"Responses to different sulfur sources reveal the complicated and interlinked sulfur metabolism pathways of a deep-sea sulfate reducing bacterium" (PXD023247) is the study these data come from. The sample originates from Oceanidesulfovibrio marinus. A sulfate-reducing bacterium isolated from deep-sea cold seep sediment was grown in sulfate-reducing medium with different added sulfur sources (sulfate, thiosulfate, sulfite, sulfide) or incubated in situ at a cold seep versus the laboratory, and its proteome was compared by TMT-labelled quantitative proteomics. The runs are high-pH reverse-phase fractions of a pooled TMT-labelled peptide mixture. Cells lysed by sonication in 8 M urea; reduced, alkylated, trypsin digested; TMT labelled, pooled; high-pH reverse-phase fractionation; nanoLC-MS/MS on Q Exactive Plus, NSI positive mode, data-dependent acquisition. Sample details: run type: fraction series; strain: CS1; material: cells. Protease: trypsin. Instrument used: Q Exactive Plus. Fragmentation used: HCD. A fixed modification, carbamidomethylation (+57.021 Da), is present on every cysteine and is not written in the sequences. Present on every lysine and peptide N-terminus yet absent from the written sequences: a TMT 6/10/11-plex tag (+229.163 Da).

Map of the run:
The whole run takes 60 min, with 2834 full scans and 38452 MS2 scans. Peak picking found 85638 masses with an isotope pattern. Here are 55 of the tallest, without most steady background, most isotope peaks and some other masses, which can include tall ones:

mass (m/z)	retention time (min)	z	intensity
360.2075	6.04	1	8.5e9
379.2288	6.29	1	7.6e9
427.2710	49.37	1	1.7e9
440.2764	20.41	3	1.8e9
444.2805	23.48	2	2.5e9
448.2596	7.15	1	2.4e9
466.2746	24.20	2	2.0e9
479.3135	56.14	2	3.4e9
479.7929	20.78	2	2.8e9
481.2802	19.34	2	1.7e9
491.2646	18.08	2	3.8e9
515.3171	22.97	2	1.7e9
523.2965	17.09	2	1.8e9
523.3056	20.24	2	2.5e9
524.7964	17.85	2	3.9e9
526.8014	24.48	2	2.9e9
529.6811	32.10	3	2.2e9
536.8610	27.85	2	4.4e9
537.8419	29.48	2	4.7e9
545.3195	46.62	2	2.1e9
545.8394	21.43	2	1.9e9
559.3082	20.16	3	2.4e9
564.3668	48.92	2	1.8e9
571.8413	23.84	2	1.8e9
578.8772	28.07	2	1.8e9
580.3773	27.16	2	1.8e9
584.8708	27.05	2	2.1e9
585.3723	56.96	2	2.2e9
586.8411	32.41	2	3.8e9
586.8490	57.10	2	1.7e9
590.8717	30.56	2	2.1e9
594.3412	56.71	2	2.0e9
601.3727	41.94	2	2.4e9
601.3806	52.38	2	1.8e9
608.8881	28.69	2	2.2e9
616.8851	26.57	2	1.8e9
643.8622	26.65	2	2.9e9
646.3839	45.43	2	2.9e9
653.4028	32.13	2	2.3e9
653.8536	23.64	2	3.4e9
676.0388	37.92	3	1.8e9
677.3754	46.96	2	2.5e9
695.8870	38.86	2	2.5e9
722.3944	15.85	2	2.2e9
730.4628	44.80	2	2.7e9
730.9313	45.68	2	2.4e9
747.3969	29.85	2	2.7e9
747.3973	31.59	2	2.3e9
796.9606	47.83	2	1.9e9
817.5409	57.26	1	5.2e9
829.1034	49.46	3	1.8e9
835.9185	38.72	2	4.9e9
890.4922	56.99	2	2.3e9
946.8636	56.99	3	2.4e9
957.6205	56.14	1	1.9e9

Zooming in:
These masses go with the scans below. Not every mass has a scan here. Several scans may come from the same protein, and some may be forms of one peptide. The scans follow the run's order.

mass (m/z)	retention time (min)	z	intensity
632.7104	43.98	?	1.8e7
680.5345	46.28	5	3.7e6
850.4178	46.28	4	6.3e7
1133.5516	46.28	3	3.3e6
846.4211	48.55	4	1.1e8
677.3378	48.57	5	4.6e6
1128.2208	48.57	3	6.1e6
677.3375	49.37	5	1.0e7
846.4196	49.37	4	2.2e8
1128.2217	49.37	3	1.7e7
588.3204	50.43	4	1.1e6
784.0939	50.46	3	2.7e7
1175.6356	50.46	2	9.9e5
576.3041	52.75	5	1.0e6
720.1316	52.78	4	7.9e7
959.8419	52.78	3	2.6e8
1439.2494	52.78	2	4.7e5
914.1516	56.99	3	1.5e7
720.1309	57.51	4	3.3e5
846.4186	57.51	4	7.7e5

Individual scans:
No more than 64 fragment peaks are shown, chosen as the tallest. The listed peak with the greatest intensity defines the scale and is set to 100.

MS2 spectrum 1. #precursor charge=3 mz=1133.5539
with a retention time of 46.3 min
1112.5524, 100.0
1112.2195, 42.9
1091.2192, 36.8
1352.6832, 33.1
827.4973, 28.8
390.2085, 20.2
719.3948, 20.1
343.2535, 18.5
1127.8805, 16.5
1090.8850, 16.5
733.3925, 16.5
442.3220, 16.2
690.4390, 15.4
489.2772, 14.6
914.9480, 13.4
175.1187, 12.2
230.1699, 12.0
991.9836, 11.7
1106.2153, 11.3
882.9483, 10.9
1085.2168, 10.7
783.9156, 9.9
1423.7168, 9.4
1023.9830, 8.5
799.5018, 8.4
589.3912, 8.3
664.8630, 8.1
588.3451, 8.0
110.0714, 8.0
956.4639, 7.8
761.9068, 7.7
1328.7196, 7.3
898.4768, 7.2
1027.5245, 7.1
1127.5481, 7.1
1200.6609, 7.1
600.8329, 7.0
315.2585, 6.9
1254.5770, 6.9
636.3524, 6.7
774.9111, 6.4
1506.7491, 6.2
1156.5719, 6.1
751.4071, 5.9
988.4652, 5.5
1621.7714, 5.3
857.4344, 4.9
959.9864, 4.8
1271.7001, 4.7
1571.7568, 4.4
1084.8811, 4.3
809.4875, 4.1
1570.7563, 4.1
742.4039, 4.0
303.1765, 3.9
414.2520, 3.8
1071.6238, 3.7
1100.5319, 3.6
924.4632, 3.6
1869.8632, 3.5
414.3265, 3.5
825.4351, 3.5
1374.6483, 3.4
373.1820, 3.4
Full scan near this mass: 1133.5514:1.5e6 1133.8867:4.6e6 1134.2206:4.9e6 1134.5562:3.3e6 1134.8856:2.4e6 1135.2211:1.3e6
Candidates:
1) LVFTHPFEAGHTM[+15.9949]DM[+15.9949]APVEEFYVVSQR (high, 99%)
Source protein: DUF4198 domain-containing protein (DQK91_18590, A0A6P1ZCS2)
Peak labels: 110.0714 is Imm-H; 175.1187 is y1; 230.1699 is whole tag; 303.1765 is y2; 315.2585 is a1; 343.2535 is b1; 373.1820 is y3-NH3; 390.2085 is y3; 414.2520 is b5++; 414.3265 is a2; 442.3220 is b2; 489.2772 is y4; 588.3451 is y5; 589.3912 is b3; 600.8329 is b8++; 636.3524 is b9++; 664.8630 is b10++; 690.4390 is b4; 733.3925 is b11++; 751.4071 is y6; 774.9111 is b12-H2O++; 783.9156 is b12++; 799.5018 is a5; 809.4875 is b5-H2O; 827.4973 is b5; 857.4344 is b13++; 898.4768 is y7; 914.9480 is b14++; 988.4652 is b15++; 1023.9830 is b16++; 1027.5245 is y8; 1071.6238 is b7; 1112.2195 is precursor-CH4SO+++; 1112.5524 is precursor-CH4SO+++ isotope; 1127.5481 is precursor-H2O+++; 1127.8805 is precursor-NH3+++; 1156.5719 is y9; 1200.6609 is b8; 1271.7001 is b9; 1328.7196 is b10; 1352.6832 is y11; 1423.7168 is y12; 1506.7491 is y13-CH4SO; 1570.7563 is y13; 1571.7568 is y13 isotope; 1869.8632 is y16-CH4SO

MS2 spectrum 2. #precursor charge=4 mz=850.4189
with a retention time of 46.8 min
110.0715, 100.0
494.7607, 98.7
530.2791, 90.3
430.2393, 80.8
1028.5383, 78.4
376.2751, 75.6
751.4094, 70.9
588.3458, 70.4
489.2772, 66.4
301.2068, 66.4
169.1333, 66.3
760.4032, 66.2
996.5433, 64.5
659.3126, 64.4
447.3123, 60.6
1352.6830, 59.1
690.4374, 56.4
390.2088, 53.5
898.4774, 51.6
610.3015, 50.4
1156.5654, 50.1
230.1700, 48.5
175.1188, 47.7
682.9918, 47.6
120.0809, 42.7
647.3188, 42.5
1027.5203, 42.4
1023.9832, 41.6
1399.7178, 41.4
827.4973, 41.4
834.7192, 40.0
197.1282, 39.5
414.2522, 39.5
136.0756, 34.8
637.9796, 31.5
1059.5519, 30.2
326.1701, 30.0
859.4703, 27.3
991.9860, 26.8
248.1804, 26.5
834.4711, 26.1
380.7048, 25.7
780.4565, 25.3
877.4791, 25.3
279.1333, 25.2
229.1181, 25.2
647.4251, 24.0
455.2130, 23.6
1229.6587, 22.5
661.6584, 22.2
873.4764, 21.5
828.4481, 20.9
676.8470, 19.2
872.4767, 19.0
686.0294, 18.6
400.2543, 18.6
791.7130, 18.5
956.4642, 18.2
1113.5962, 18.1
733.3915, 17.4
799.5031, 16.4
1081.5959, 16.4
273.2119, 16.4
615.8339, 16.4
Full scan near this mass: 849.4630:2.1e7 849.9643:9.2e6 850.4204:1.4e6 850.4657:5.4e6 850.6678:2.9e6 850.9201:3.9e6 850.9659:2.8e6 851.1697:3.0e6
The same neutral mass as scan 1, in a different charge state. Recurring here: that scan's y3, y4, y5, y6, y7, y8, y9 and y11.
Candidates:
1) LVFTHPFEAGHTM[+15.9949]DM[+15.9949]APVEEFYVVSQR (high, 99%)
Source protein: DUF4198 domain-containing protein (DQK91_18590, A0A6P1ZCS2)
Peak labels: 110.0715 is Imm-H; 120.0809 is Imm-F; 136.0756 is Imm-Y; 169.1333 is int. PV-CO; 175.1188 is y1; 197.1282 is int. PV; 229.1181 is int. VE; 230.1700 is whole tag; 326.1701 is int. PVE; 390.2088 is y3; 414.2522 is b5++; 455.2130 is int. PVEE; 489.2772 is y4; 588.3458 is y5; 610.3015 is b14+++; 659.3126 is b15+++; 676.8470 is y11++; 682.9918 is b16+++; 690.4374 is b4; 733.3915 is b11++; 751.4094 is y6; 799.5031 is a5; 827.4973 is b5; 898.4774 is y7; 1023.9832 is b16++; 1027.5203 is y8; 1156.5654 is y9; 1352.6830 is y11

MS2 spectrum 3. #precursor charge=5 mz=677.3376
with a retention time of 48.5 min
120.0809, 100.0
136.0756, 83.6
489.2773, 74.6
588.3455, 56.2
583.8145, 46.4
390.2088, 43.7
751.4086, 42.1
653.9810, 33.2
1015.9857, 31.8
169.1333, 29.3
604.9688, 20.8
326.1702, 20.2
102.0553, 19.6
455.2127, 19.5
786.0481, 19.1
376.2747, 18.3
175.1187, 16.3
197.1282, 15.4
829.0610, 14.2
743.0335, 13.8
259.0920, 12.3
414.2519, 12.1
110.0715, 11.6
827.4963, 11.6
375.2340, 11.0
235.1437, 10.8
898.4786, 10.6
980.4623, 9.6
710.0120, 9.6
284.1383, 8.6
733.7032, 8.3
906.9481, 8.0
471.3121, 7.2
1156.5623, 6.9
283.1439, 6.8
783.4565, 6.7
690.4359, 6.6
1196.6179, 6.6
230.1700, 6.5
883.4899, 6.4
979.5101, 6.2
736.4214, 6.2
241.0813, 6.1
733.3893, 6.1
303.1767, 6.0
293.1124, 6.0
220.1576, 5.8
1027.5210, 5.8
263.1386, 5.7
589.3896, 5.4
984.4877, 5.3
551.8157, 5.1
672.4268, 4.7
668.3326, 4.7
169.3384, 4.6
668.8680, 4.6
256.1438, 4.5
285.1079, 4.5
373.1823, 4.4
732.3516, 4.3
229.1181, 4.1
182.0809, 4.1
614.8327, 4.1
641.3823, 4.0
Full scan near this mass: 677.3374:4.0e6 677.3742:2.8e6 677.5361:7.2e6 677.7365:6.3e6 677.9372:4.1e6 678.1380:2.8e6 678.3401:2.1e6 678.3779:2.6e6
Compared with scan 1, the neutral mass is about 15.99 Da lighter. Shared peaks include that scan's y2, y3, y4, y5, y6, y7, y8 and y9. Shifted by that mass, divided by the ion's charge: that scan's b14++ to 906.9481, b15++ to 980.4623, b16++ to 1015.9857.
Candidates:
1) LVFTHPFEAGHTMDM[+15.9949]APVEEFYVVSQR (fairly high, 90%)
2) LVFTHPFEAGHTM[+15.9949]DMAPVEEFYVVSQR (very low, 5%)
Same sequence; the site is what is uncertain.
Source protein: DUF4198 domain-containing protein (DQK91_18590, A0A6P1ZCS2)
Peak labels (first sequence): 102.0553 is Imm-E; 110.0715 is Imm-H; 120.0809 is Imm-F; 136.0756 is Imm-Y; 169.1333 is int. PV-CO; 175.1187 is y1; 197.1282 is int. PV; 229.1181 is int. VE; 230.1700 is whole tag; 235.1437 is int. YV-CO; 241.0813 is int. EE-H2O; 259.0920 is int. EE; 263.1386 is int. YV; 303.1767 is y2; 326.1702 is int. PVE; 373.1823 is y3-NH3; 390.2088 is y3; 414.2519 is b5++; 455.2127 is int. PVEE; 489.2773 is y4; 588.3455 is y5; 589.3896 is b3; 604.9688 is b14+++; 653.9810 is b15+++; 668.3326 is y11-NH3++; 672.4268 is b4-H2O; 690.4359 is b4; 710.0120 is b17+++; 733.3893 is b11++; 743.0335 is b18+++; 751.4086 is y6; 786.0481 is b19+++; 827.4963 is b5; 829.0610 is b20+++; 898.4786 is y7; 906.9481 is b14++; 980.4623 is b15++; 1015.9857 is b16++; 1027.5210 is y8; 1156.5623 is y9

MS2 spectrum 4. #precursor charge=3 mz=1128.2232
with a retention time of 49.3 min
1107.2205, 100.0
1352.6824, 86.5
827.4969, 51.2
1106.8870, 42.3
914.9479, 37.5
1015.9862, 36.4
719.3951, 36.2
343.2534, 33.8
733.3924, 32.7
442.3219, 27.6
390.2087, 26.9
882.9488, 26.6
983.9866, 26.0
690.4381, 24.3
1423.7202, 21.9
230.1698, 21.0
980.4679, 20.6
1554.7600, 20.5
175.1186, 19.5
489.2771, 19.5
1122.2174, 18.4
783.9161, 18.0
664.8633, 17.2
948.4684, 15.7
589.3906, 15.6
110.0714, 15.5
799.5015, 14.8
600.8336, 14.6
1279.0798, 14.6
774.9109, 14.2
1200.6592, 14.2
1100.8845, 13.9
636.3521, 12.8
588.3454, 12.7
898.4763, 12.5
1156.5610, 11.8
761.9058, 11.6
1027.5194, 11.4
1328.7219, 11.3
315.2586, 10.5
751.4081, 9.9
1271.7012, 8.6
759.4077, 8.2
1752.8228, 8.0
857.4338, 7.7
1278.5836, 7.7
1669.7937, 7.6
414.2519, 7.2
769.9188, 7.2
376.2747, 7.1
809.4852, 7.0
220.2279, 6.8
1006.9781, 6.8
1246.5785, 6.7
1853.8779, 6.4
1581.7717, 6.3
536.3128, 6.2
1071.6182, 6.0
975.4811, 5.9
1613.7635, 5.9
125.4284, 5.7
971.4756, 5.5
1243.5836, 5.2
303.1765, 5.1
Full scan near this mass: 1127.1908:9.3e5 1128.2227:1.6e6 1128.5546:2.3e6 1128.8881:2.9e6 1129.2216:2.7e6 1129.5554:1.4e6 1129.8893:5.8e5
The same neutral mass as scan 3, at another charge. A modification may sit on another residue here, which would move the fragments between the two sites. Recurring here: scan 3's y2, y3, y4, y5, y6, y7, y8 and y9.
Candidates:
1) LVFTHPFEAGHTM[+15.9949]DMAPVEEFYVVSQR (high, 99%)
Source protein: DUF4198 domain-containing protein (DQK91_18590, A0A6P1ZCS2)
Peak labels: 110.0714 is Imm-H; 175.1186 is y1; 230.1698 is whole tag; 303.1765 is y2; 315.2586 is a1; 343.2534 is b1; 390.2087 is y3; 414.2519 is b5++; 442.3219 is b2; 489.2771 is y4; 536.3128 is b7++; 588.3454 is y5; 589.3906 is b3; 600.8336 is b8++; 636.3521 is b9++; 664.8633 is b10++; 690.4381 is b4; 733.3924 is b11++; 751.4081 is y6; 774.9109 is b12-H2O++; 783.9161 is b12++; 799.5015 is a5; 809.4852 is b5-H2O; 827.4969 is b5; 857.4338 is b13++; 898.4763 is y7; 914.9479 is b14++; 980.4679 is b15++; 1006.9781 is b16-H2O++; 1015.9862 is b16++; 1027.5194 is y8; 1071.6182 is b7; 1106.8870 is precursor-CH4SO+++; 1107.2205 is precursor-CH4SO+++ isotope; 1122.2174 is precursor-H2O+++; 1156.5610 is y9; 1200.6592 is b8; 1246.5785 is y22-CH4SO++; 1271.7012 is b9; 1278.5836 is y22++; 1279.0798 is y22++ isotope; 1328.7219 is b10; 1352.6824 is y11; 1423.7202 is y12; 1554.7600 is y13; 1669.7937 is y14; 1752.8228 is y15-CH4SO; 1853.8779 is y16-CH4SO

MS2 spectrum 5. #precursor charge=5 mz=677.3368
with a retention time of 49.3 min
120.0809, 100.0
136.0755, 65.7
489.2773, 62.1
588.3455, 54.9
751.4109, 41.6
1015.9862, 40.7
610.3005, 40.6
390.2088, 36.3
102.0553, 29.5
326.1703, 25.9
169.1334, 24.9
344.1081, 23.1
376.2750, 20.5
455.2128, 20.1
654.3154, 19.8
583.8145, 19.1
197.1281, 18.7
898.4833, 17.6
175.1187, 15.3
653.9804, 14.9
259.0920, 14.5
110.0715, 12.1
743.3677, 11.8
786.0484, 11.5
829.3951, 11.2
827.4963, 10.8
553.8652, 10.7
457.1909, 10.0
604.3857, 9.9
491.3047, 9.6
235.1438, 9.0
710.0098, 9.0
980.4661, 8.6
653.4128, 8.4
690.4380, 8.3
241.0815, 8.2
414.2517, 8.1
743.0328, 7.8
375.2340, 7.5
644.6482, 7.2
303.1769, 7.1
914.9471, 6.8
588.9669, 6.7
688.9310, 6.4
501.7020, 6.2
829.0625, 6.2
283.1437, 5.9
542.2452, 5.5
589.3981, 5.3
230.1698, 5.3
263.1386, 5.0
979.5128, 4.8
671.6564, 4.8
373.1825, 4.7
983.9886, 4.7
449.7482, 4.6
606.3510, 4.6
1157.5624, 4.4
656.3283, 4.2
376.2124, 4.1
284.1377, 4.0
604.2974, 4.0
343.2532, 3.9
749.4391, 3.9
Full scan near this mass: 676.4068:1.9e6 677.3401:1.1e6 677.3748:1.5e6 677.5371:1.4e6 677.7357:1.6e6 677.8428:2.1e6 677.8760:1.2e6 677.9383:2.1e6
Same neutral mass as scan 4, in a different charge state and at about the same time. Recurring here: that scan's b16++, y1, y2, y3, y4, y5, y6 and y7.
Candidates:
1) LVFTHPFEAGHTM[+15.9949]DMAPVEEFYVVSQR (fairly high, 85%)
2) LVFTHPFEAGHTMDM[+15.9949]APVEEFYVVSQR (very low, 10%)
Same sequence; the site is what is uncertain.
Source protein: DUF4198 domain-containing protein (DQK91_18590, A0A6P1ZCS2)
Peak labels (first sequence): 102.0553 is Imm-E; 110.0715 is Imm-H; 120.0809 is Imm-F; 136.0755 is Imm-Y; 169.1334 is int. PV-CO; 175.1187 is y1; 197.1281 is int. PV; 230.1698 is whole tag; 235.1438 is int. YV-CO; 241.0815 is int. EE-H2O; 259.0920 is int. EE; 263.1386 is int. YV; 303.1769 is y2; 326.1703 is int. PVE; 343.2532 is b1; 373.1825 is y3-NH3; 376.2124 is y6++; 390.2088 is y3; 414.2517 is b5++; 455.2128 is int. PVEE; 489.2773 is y4; 588.3455 is y5; 610.3005 is b14+++; 653.9804 is b15+++; 654.3154 is b15+++ isotope; 690.4380 is b4; 710.0098 is b17+++; 743.0328 is b18+++; 743.3677 is b18+++ isotope; 751.4109 is y6; 786.0484 is b19+++; 827.4963 is b5; 829.0625 is b20+++; 829.3951 is b20+++ isotope; 898.4833 is y7; 914.9471 is b14++; 980.4661 is b15++; 1015.9862 is b16++

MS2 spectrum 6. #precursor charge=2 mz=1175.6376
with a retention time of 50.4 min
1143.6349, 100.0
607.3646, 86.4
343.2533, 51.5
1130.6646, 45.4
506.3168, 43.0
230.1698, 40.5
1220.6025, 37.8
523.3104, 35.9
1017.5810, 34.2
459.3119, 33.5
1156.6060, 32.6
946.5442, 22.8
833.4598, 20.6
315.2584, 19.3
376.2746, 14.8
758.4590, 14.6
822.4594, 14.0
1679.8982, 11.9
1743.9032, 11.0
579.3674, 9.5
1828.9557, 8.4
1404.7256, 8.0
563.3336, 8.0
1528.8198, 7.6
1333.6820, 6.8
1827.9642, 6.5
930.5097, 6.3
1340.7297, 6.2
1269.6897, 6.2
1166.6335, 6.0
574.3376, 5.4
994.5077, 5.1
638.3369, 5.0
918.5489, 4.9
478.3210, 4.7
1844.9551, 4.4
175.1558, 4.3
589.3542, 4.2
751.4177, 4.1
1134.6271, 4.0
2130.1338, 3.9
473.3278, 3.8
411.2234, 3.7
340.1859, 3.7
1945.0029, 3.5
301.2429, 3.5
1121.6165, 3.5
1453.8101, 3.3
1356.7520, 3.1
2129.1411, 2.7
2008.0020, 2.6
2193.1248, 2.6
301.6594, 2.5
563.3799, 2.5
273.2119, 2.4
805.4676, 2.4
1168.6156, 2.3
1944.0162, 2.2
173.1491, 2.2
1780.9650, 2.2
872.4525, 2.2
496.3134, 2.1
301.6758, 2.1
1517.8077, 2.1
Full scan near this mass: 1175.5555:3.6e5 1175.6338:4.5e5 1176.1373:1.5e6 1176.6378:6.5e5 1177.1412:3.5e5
Candidates:
1) IYTPEIALPEGDALDM[+15.9949]K (high, 99%)
Source protein: DUF4198 domain-containing protein (DQK91_18590, A0A6P1ZCS2)
Peak labels: 230.1698 is whole tag; 315.2584 is a1; 340.1859 is int. PEI; 343.2533 is b1; 376.2746 is y1; 411.2234 is int. PEIA; 459.3119 is y2-CH4SO; 478.3210 is a2; 506.3168 is b2; 523.3104 is y2; 574.3376 is y3-CH4SO; 579.3674 is a3; 589.3542 is b3-H2O; 607.3646 is b3; 638.3369 is y3; 751.4177 is y4; 758.4590 is y5-CH4SO; 805.4676 is a5; 822.4594 is y5; 833.4598 is b5; 872.4525 is y14++; 918.5489 is a6; 930.5097 is y7-CH4SO; 946.5442 is b6; 994.5077 is y7; 1017.5810 is b7; 1130.6646 is b8; 1143.6349 is precursor-CH4SO++; 1156.6060 is y9-CH4SO; 1166.6335 is precursor-H2O++; 1220.6025 is y9; 1269.6897 is y10-CH4SO; 1333.6820 is y10; 1340.7297 is y11-CH4SO; 1356.7520 is b10; 1404.7256 is y11; 1453.8101 is y12-CH4SO; 1517.8077 is y12; 1528.8198 is b12; 1679.8982 is y14-CH4SO; 1743.9032 is y14; 1827.9642 is b15; 1828.9557 is b15 isotope; 1844.9551 is y15; 1944.0162 is y16-CH4SO; 2008.0020 is y16

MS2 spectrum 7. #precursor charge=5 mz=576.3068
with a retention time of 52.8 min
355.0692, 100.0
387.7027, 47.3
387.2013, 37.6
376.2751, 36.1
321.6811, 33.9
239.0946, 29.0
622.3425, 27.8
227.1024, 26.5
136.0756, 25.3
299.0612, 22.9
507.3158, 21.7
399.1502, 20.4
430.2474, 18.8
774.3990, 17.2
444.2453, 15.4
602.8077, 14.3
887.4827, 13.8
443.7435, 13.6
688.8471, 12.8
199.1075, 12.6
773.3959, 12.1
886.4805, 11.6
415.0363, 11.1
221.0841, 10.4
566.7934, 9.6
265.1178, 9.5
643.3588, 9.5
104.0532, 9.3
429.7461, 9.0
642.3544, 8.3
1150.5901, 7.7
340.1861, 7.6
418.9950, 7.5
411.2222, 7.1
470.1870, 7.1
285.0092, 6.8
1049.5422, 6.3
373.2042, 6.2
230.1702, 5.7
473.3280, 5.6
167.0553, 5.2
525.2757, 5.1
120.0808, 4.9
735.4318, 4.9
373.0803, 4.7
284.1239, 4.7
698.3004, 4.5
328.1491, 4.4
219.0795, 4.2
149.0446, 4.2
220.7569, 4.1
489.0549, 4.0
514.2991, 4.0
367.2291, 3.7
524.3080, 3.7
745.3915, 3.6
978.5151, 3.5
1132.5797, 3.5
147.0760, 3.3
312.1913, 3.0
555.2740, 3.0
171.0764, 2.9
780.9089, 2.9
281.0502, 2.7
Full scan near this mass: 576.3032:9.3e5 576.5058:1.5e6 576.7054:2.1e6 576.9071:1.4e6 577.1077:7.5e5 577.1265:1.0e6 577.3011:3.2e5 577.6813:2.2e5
Candidates:
1) HFQMIYTPEIALPEGDALDMK (high, 99%)
Source protein: DUF4198 domain-containing protein (DQK91_18590, A0A6P1ZCS2)
Peak labels: 104.0532 is Imm-M; 120.0808 is Imm-F; 136.0756 is Imm-Y; 199.1075 is int. TP; 227.1024 is int. PE; 230.1702 is whole tag; 265.1178 is int. YT; 284.1239 is int. PEG; 321.6811 is b3++; 328.1491 is int. TPE; 340.1861 is int. PEI; 367.2291 is b1; 376.2751 is y1; 387.2013 is b4++; 399.1502 is int. PEGD; 411.2222 is int. PEIA; 443.7435 is b5++; 444.2453 is b5++ isotope; 470.1870 is int. PEGDA; 507.3158 is y2; 514.2991 is b2; 524.3080 is int. PEIAL; 525.2757 is b6++; 566.7934 is b7-H2O++; 602.8077 is y9++; 622.3425 is y3; 642.3544 is b3; 688.8471 is b9++; 735.4318 is y4; 745.3915 is b10++; 773.3959 is b4; 780.9089 is b11++; 886.4805 is b5; 978.5151 is y7; 1049.5422 is b6; 1132.5797 is b7-H2O; 1150.5901 is b7

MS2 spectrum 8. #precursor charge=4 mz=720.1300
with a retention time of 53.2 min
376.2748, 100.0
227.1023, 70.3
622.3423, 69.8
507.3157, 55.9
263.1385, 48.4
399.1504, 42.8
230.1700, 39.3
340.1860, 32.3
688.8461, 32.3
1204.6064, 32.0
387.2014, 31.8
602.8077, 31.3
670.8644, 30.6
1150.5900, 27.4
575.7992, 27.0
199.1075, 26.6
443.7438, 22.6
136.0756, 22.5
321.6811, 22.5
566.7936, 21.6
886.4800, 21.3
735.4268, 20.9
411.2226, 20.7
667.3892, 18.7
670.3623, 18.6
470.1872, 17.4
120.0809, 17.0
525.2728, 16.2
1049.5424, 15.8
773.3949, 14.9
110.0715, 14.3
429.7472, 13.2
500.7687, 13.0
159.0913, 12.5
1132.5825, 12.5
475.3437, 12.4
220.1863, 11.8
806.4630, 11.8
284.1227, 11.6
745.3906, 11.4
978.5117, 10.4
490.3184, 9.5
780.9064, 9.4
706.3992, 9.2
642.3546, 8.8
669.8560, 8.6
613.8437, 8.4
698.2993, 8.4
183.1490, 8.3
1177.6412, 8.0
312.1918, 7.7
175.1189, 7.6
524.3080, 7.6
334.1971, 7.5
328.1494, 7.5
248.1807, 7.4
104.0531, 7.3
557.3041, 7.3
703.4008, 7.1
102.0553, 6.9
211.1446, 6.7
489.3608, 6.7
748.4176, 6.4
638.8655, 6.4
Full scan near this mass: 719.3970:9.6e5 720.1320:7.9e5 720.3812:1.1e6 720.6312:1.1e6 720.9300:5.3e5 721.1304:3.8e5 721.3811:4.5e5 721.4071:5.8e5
The same neutral mass as scan 7, in a different charge state and at about the same time. Shared peaks include that scan's b10++, b11++, y1, y2, y3, y4, y7 and y9++.
Candidates:
1) HFQMIYTPEIALPEGDALDMK (high, 99%)
Source protein: DUF4198 domain-containing protein (DQK91_18590, A0A6P1ZCS2)
Peak labels: 102.0553 is Imm-E; 104.0531 is Imm-M; 110.0715 is Imm-H; 120.0809 is Imm-F; 136.0756 is Imm-Y; 183.1490 is int. LP-CO; 199.1075 is int. TP; 211.1446 is int. LP; 227.1023 is int. PE; 230.1700 is whole tag; 284.1227 is int. PEG; 321.6811 is b3++; 328.1494 is int. TPE; 340.1860 is int. PEI; 376.2748 is y1; 387.2014 is b4++; 399.1504 is int. PEGD; 411.2226 is int. PEIA; 443.7438 is b5++; 470.1872 is int. PEGDA; 507.3157 is y2; 524.3080 is int. PEIAL; 525.2728 is b6++; 566.7936 is b7-H2O++; 575.7992 is b7++; 602.8077 is y9++; 622.3423 is y3; 642.3546 is b3; 688.8461 is b9++; 735.4268 is y4; 745.3906 is b10++; 773.3949 is b4; 780.9064 is b11++; 806.4630 is y5; 886.4800 is b5; 978.5117 is y7; 1049.5424 is b6; 1132.5825 is b7-H2O; 1150.5900 is b7; 1204.6064 is y9

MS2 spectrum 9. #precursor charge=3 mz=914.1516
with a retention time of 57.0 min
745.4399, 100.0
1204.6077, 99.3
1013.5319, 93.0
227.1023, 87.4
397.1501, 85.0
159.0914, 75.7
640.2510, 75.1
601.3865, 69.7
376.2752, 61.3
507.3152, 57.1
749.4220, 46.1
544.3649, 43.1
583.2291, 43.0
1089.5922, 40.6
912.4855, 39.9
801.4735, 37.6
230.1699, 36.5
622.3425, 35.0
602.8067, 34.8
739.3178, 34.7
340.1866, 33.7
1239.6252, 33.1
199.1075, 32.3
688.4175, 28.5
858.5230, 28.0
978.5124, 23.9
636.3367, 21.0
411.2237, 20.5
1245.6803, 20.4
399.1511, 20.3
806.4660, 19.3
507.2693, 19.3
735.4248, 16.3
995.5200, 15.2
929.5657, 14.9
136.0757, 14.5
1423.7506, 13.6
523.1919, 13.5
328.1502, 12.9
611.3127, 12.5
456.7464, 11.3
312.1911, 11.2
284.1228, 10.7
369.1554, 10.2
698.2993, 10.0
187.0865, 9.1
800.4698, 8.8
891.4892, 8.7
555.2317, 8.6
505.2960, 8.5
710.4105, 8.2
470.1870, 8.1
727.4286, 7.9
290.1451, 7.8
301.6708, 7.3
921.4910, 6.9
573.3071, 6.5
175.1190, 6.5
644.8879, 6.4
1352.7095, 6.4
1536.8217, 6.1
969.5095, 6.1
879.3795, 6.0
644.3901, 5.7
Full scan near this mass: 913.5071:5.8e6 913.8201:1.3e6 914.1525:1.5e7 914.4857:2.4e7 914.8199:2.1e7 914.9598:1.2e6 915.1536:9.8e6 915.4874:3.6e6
Against scan 8, the neutral mass is about 137.06 Da lighter. The peaks in common include that scan's y1, y2, y3, y4, y5, y7, y9 and y9++. Shifted by that mass: that scan's b3 to 505.2960 (b2 here), b4 to 636.3367 (b3 here), b5 to 749.4220 (b4 here), b6 to 912.4855 (b5 here), b7 to 1013.5319 (b6 here).
Candidates:
1) FQMIYTPEIALPEGDALDMK (high, 99%)
Source protein: DUF4198 domain-containing protein (DQK91_18590, A0A6P1ZCS2)
Peak labels: 136.0757 is Imm-Y; 230.1699 is whole tag; 284.1228 is int. PEG; 328.1502 is int. TPE; 340.1866 is int. PEI; 376.2752 is y1; 399.1511 is int. PEGD; 411.2237 is int. PEIA; 470.1870 is int. PEGDA; 505.2960 is b2; 507.3152 is y2; 602.8067 is y9++; 622.3425 is y3; 636.3367 is b3; 735.4248 is y4; 749.4220 is b4; 806.4660 is y5; 912.4855 is b5; 921.4910 is y6; 978.5124 is y7; 995.5200 is b6-H2O; 1013.5319 is b6; 1204.6077 is y9; 1239.6252 is b8; 1352.7095 is b9; 1423.7506 is b10; 1536.8217 is b11

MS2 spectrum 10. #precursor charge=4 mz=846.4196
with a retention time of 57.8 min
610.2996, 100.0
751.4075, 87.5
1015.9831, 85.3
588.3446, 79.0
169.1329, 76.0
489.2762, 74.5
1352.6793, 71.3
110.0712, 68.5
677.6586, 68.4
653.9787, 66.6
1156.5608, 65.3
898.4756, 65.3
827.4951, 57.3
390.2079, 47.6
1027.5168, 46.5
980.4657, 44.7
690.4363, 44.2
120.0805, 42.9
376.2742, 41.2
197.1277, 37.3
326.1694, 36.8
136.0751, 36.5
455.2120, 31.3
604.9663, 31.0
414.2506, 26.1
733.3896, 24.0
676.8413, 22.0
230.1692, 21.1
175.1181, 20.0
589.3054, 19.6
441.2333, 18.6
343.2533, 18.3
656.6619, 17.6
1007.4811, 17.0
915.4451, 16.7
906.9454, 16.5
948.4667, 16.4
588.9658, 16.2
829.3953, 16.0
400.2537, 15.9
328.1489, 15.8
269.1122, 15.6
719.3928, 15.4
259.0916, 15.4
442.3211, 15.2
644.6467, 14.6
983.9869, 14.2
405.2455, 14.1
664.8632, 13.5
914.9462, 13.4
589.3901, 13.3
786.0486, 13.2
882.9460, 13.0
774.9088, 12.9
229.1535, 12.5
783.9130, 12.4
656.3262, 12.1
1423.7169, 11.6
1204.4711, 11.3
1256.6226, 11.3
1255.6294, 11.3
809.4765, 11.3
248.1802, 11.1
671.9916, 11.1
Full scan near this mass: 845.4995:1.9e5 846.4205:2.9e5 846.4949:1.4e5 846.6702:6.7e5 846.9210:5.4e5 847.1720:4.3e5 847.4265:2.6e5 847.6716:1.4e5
Candidates:
1) LVFTHPFEAGHTMDM[+15.9949]APVEEFYVVSQR (low, 50%)
2) LVFTHPFEAGHTM[+15.9949]DMAPVEEFYVVSQR (low, 50%)
Same sequence; the site is what is uncertain.
Source protein: DUF4198 domain-containing protein (DQK91_18590, A0A6P1ZCS2)
Peak labels (first sequence): 110.0712 is Imm-H; 120.0805 is Imm-F; 136.0751 is Imm-Y; 169.1329 is int. PV-CO; 175.1181 is y1; 197.1277 is int. PV; 230.1692 is whole tag; 259.0916 is int. EE; 326.1694 is int. PVE; 343.2533 is b1; 390.2079 is y3; 405.2455 is b5-H2O++; 414.2506 is b5++; 442.3211 is b2; 455.2120 is int. PVEE; 489.2762 is y4; 588.3446 is y5; 589.3901 is b3; 604.9663 is b14+++; 653.9787 is b15+++; 664.8632 is b10++; 676.8413 is y11++; 677.6586 is b16+++; 690.4363 is b4; 733.3896 is b11++; 751.4075 is y6; 774.9088 is b12-H2O++; 783.9130 is b12++; 786.0486 is b19+++; 809.4765 is b5-H2O; 827.4951 is b5; 898.4756 is y7; 906.9454 is b14++; 980.4657 is b15++; 1015.9831 is b16++; 1027.5168 is y8; 1156.5608 is y9; 1255.6294 is y10; 1256.6226 is y10 isotope; 1352.6793 is y11; 1423.7169 is y12

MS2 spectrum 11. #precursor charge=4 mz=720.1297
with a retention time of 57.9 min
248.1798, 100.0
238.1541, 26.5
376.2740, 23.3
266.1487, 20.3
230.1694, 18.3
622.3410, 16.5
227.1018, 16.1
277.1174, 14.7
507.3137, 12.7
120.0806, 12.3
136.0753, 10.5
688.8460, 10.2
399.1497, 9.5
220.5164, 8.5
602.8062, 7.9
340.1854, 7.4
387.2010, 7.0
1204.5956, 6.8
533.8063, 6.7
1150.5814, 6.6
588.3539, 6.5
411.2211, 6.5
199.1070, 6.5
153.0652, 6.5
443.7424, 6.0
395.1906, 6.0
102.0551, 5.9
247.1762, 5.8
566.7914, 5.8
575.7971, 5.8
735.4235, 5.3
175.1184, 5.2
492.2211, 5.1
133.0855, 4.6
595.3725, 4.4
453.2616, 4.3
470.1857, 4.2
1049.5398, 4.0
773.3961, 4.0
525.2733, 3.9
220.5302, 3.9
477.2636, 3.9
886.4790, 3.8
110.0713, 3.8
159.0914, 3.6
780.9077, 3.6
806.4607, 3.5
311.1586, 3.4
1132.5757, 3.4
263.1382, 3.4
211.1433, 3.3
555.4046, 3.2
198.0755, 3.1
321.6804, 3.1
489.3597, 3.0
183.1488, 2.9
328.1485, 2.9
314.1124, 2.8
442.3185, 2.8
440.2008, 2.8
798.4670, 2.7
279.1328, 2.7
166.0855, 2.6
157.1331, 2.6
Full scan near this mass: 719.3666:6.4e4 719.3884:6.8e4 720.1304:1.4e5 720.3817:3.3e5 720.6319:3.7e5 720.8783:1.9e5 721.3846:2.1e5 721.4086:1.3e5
The same precursor as scan 8, but 5 min later. Recurring here: that scan's b11++, y1, y2, y3, y4, y5, y9 and y9++.
Candidates:
1) HFQMIYTPEIALPEGDALDMK (high, 99%)
Source protein: DUF4198 domain-containing protein (DQK91_18590, A0A6P1ZCS2)
Peak labels: 102.0551 is Imm-E; 110.0713 is Imm-H; 120.0806 is Imm-F; 136.0753 is Imm-Y; 230.1694 is whole tag; 321.6804 is b3++; 328.1485 is int. TPE; 340.1854 is int. PEI; 376.2740 is y1; 387.2010 is b4++; 399.1497 is int. PEGD; 411.2211 is int. PEIA; 443.7424 is b5++; 470.1857 is int. PEGDA; 507.3137 is y2; 525.2733 is b6++; 566.7914 is b7-H2O++; 575.7971 is b7++; 602.8062 is y9++; 622.3410 is y3; 688.8460 is b9++; 735.4235 is y4; 773.3961 is b4; 780.9077 is b11++; 806.4607 is y5; 886.4790 is b5; 1049.5398 is b6; 1132.5757 is b7-H2O; 1150.5814 is b7; 1204.5956 is y9

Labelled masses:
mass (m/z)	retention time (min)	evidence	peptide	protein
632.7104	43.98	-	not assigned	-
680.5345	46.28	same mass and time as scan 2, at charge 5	LVFTHPFEAGHTM[+15.9949]DM[+15.9949]APVEEFYVVSQR	DUF4198 domain-containing protein (A0A6P1ZCS2)
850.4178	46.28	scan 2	LVFTHPFEAGHTM[+15.9949]DM[+15.9949]APVEEFYVVSQR	DUF4198 domain-containing protein (A0A6P1ZCS2)
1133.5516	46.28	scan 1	LVFTHPFEAGHTM[+15.9949]DM[+15.9949]APVEEFYVVSQR	DUF4198 domain-containing protein (A0A6P1ZCS2)
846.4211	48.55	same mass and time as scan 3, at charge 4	LVFTHPFEAGHTMDM[+15.9949]APVEEFYVVSQR (site uncertain)	DUF4198 domain-containing protein (A0A6P1ZCS2)
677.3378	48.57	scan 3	LVFTHPFEAGHTMDM[+15.9949]APVEEFYVVSQR (site uncertain)	DUF4198 domain-containing protein (A0A6P1ZCS2)
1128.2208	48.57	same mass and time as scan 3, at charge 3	LVFTHPFEAGHTMDM[+15.9949]APVEEFYVVSQR (site uncertain)	DUF4198 domain-containing protein (A0A6P1ZCS2)
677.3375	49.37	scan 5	LVFTHPFEAGHTM[+15.9949]DMAPVEEFYVVSQR (site uncertain)	DUF4198 domain-containing protein (A0A6P1ZCS2)
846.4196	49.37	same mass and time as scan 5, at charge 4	LVFTHPFEAGHTM[+15.9949]DMAPVEEFYVVSQR (site uncertain)	DUF4198 domain-containing protein (A0A6P1ZCS2)
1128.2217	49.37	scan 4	LVFTHPFEAGHTM[+15.9949]DMAPVEEFYVVSQR	DUF4198 domain-containing protein (A0A6P1ZCS2)
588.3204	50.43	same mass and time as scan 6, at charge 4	IYTPEIALPEGDALDM[+15.9949]K	DUF4198 domain-containing protein (A0A6P1ZCS2)
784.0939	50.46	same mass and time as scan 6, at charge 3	IYTPEIALPEGDALDM[+15.9949]K	DUF4198 domain-containing protein (A0A6P1ZCS2)
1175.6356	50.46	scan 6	IYTPEIALPEGDALDM[+15.9949]K	DUF4198 domain-containing protein (A0A6P1ZCS2)
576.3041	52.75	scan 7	HFQMIYTPEIALPEGDALDMK	DUF4198 domain-containing protein (A0A6P1ZCS2)
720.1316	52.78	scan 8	HFQMIYTPEIALPEGDALDMK	DUF4198 domain-containing protein (A0A6P1ZCS2)
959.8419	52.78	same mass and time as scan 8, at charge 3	HFQMIYTPEIALPEGDALDMK	DUF4198 domain-containing protein (A0A6P1ZCS2)
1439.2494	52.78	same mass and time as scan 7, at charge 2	HFQMIYTPEIALPEGDALDMK	DUF4198 domain-containing protein (A0A6P1ZCS2)
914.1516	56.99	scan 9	FQMIYTPEIALPEGDALDMK	DUF4198 domain-containing protein (A0A6P1ZCS2)
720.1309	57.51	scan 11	HFQMIYTPEIALPEGDALDMK	DUF4198 domain-containing protein (A0A6P1ZCS2)
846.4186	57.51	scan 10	LVFTHPFEAGHTMDM[+15.9949]APVEEFYVVSQR (site uncertain)	DUF4198 domain-containing protein (A0A6P1ZCS2)

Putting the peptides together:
- Scans 1, 2, 3, 4, 5, 6, 7, 8, 9, 10 and 11: 4 peptides of DUF4198 domain-containing protein (DQK91_18590, A0A6P1ZCS2). These scans cover residues 21-68 of its 273 residues.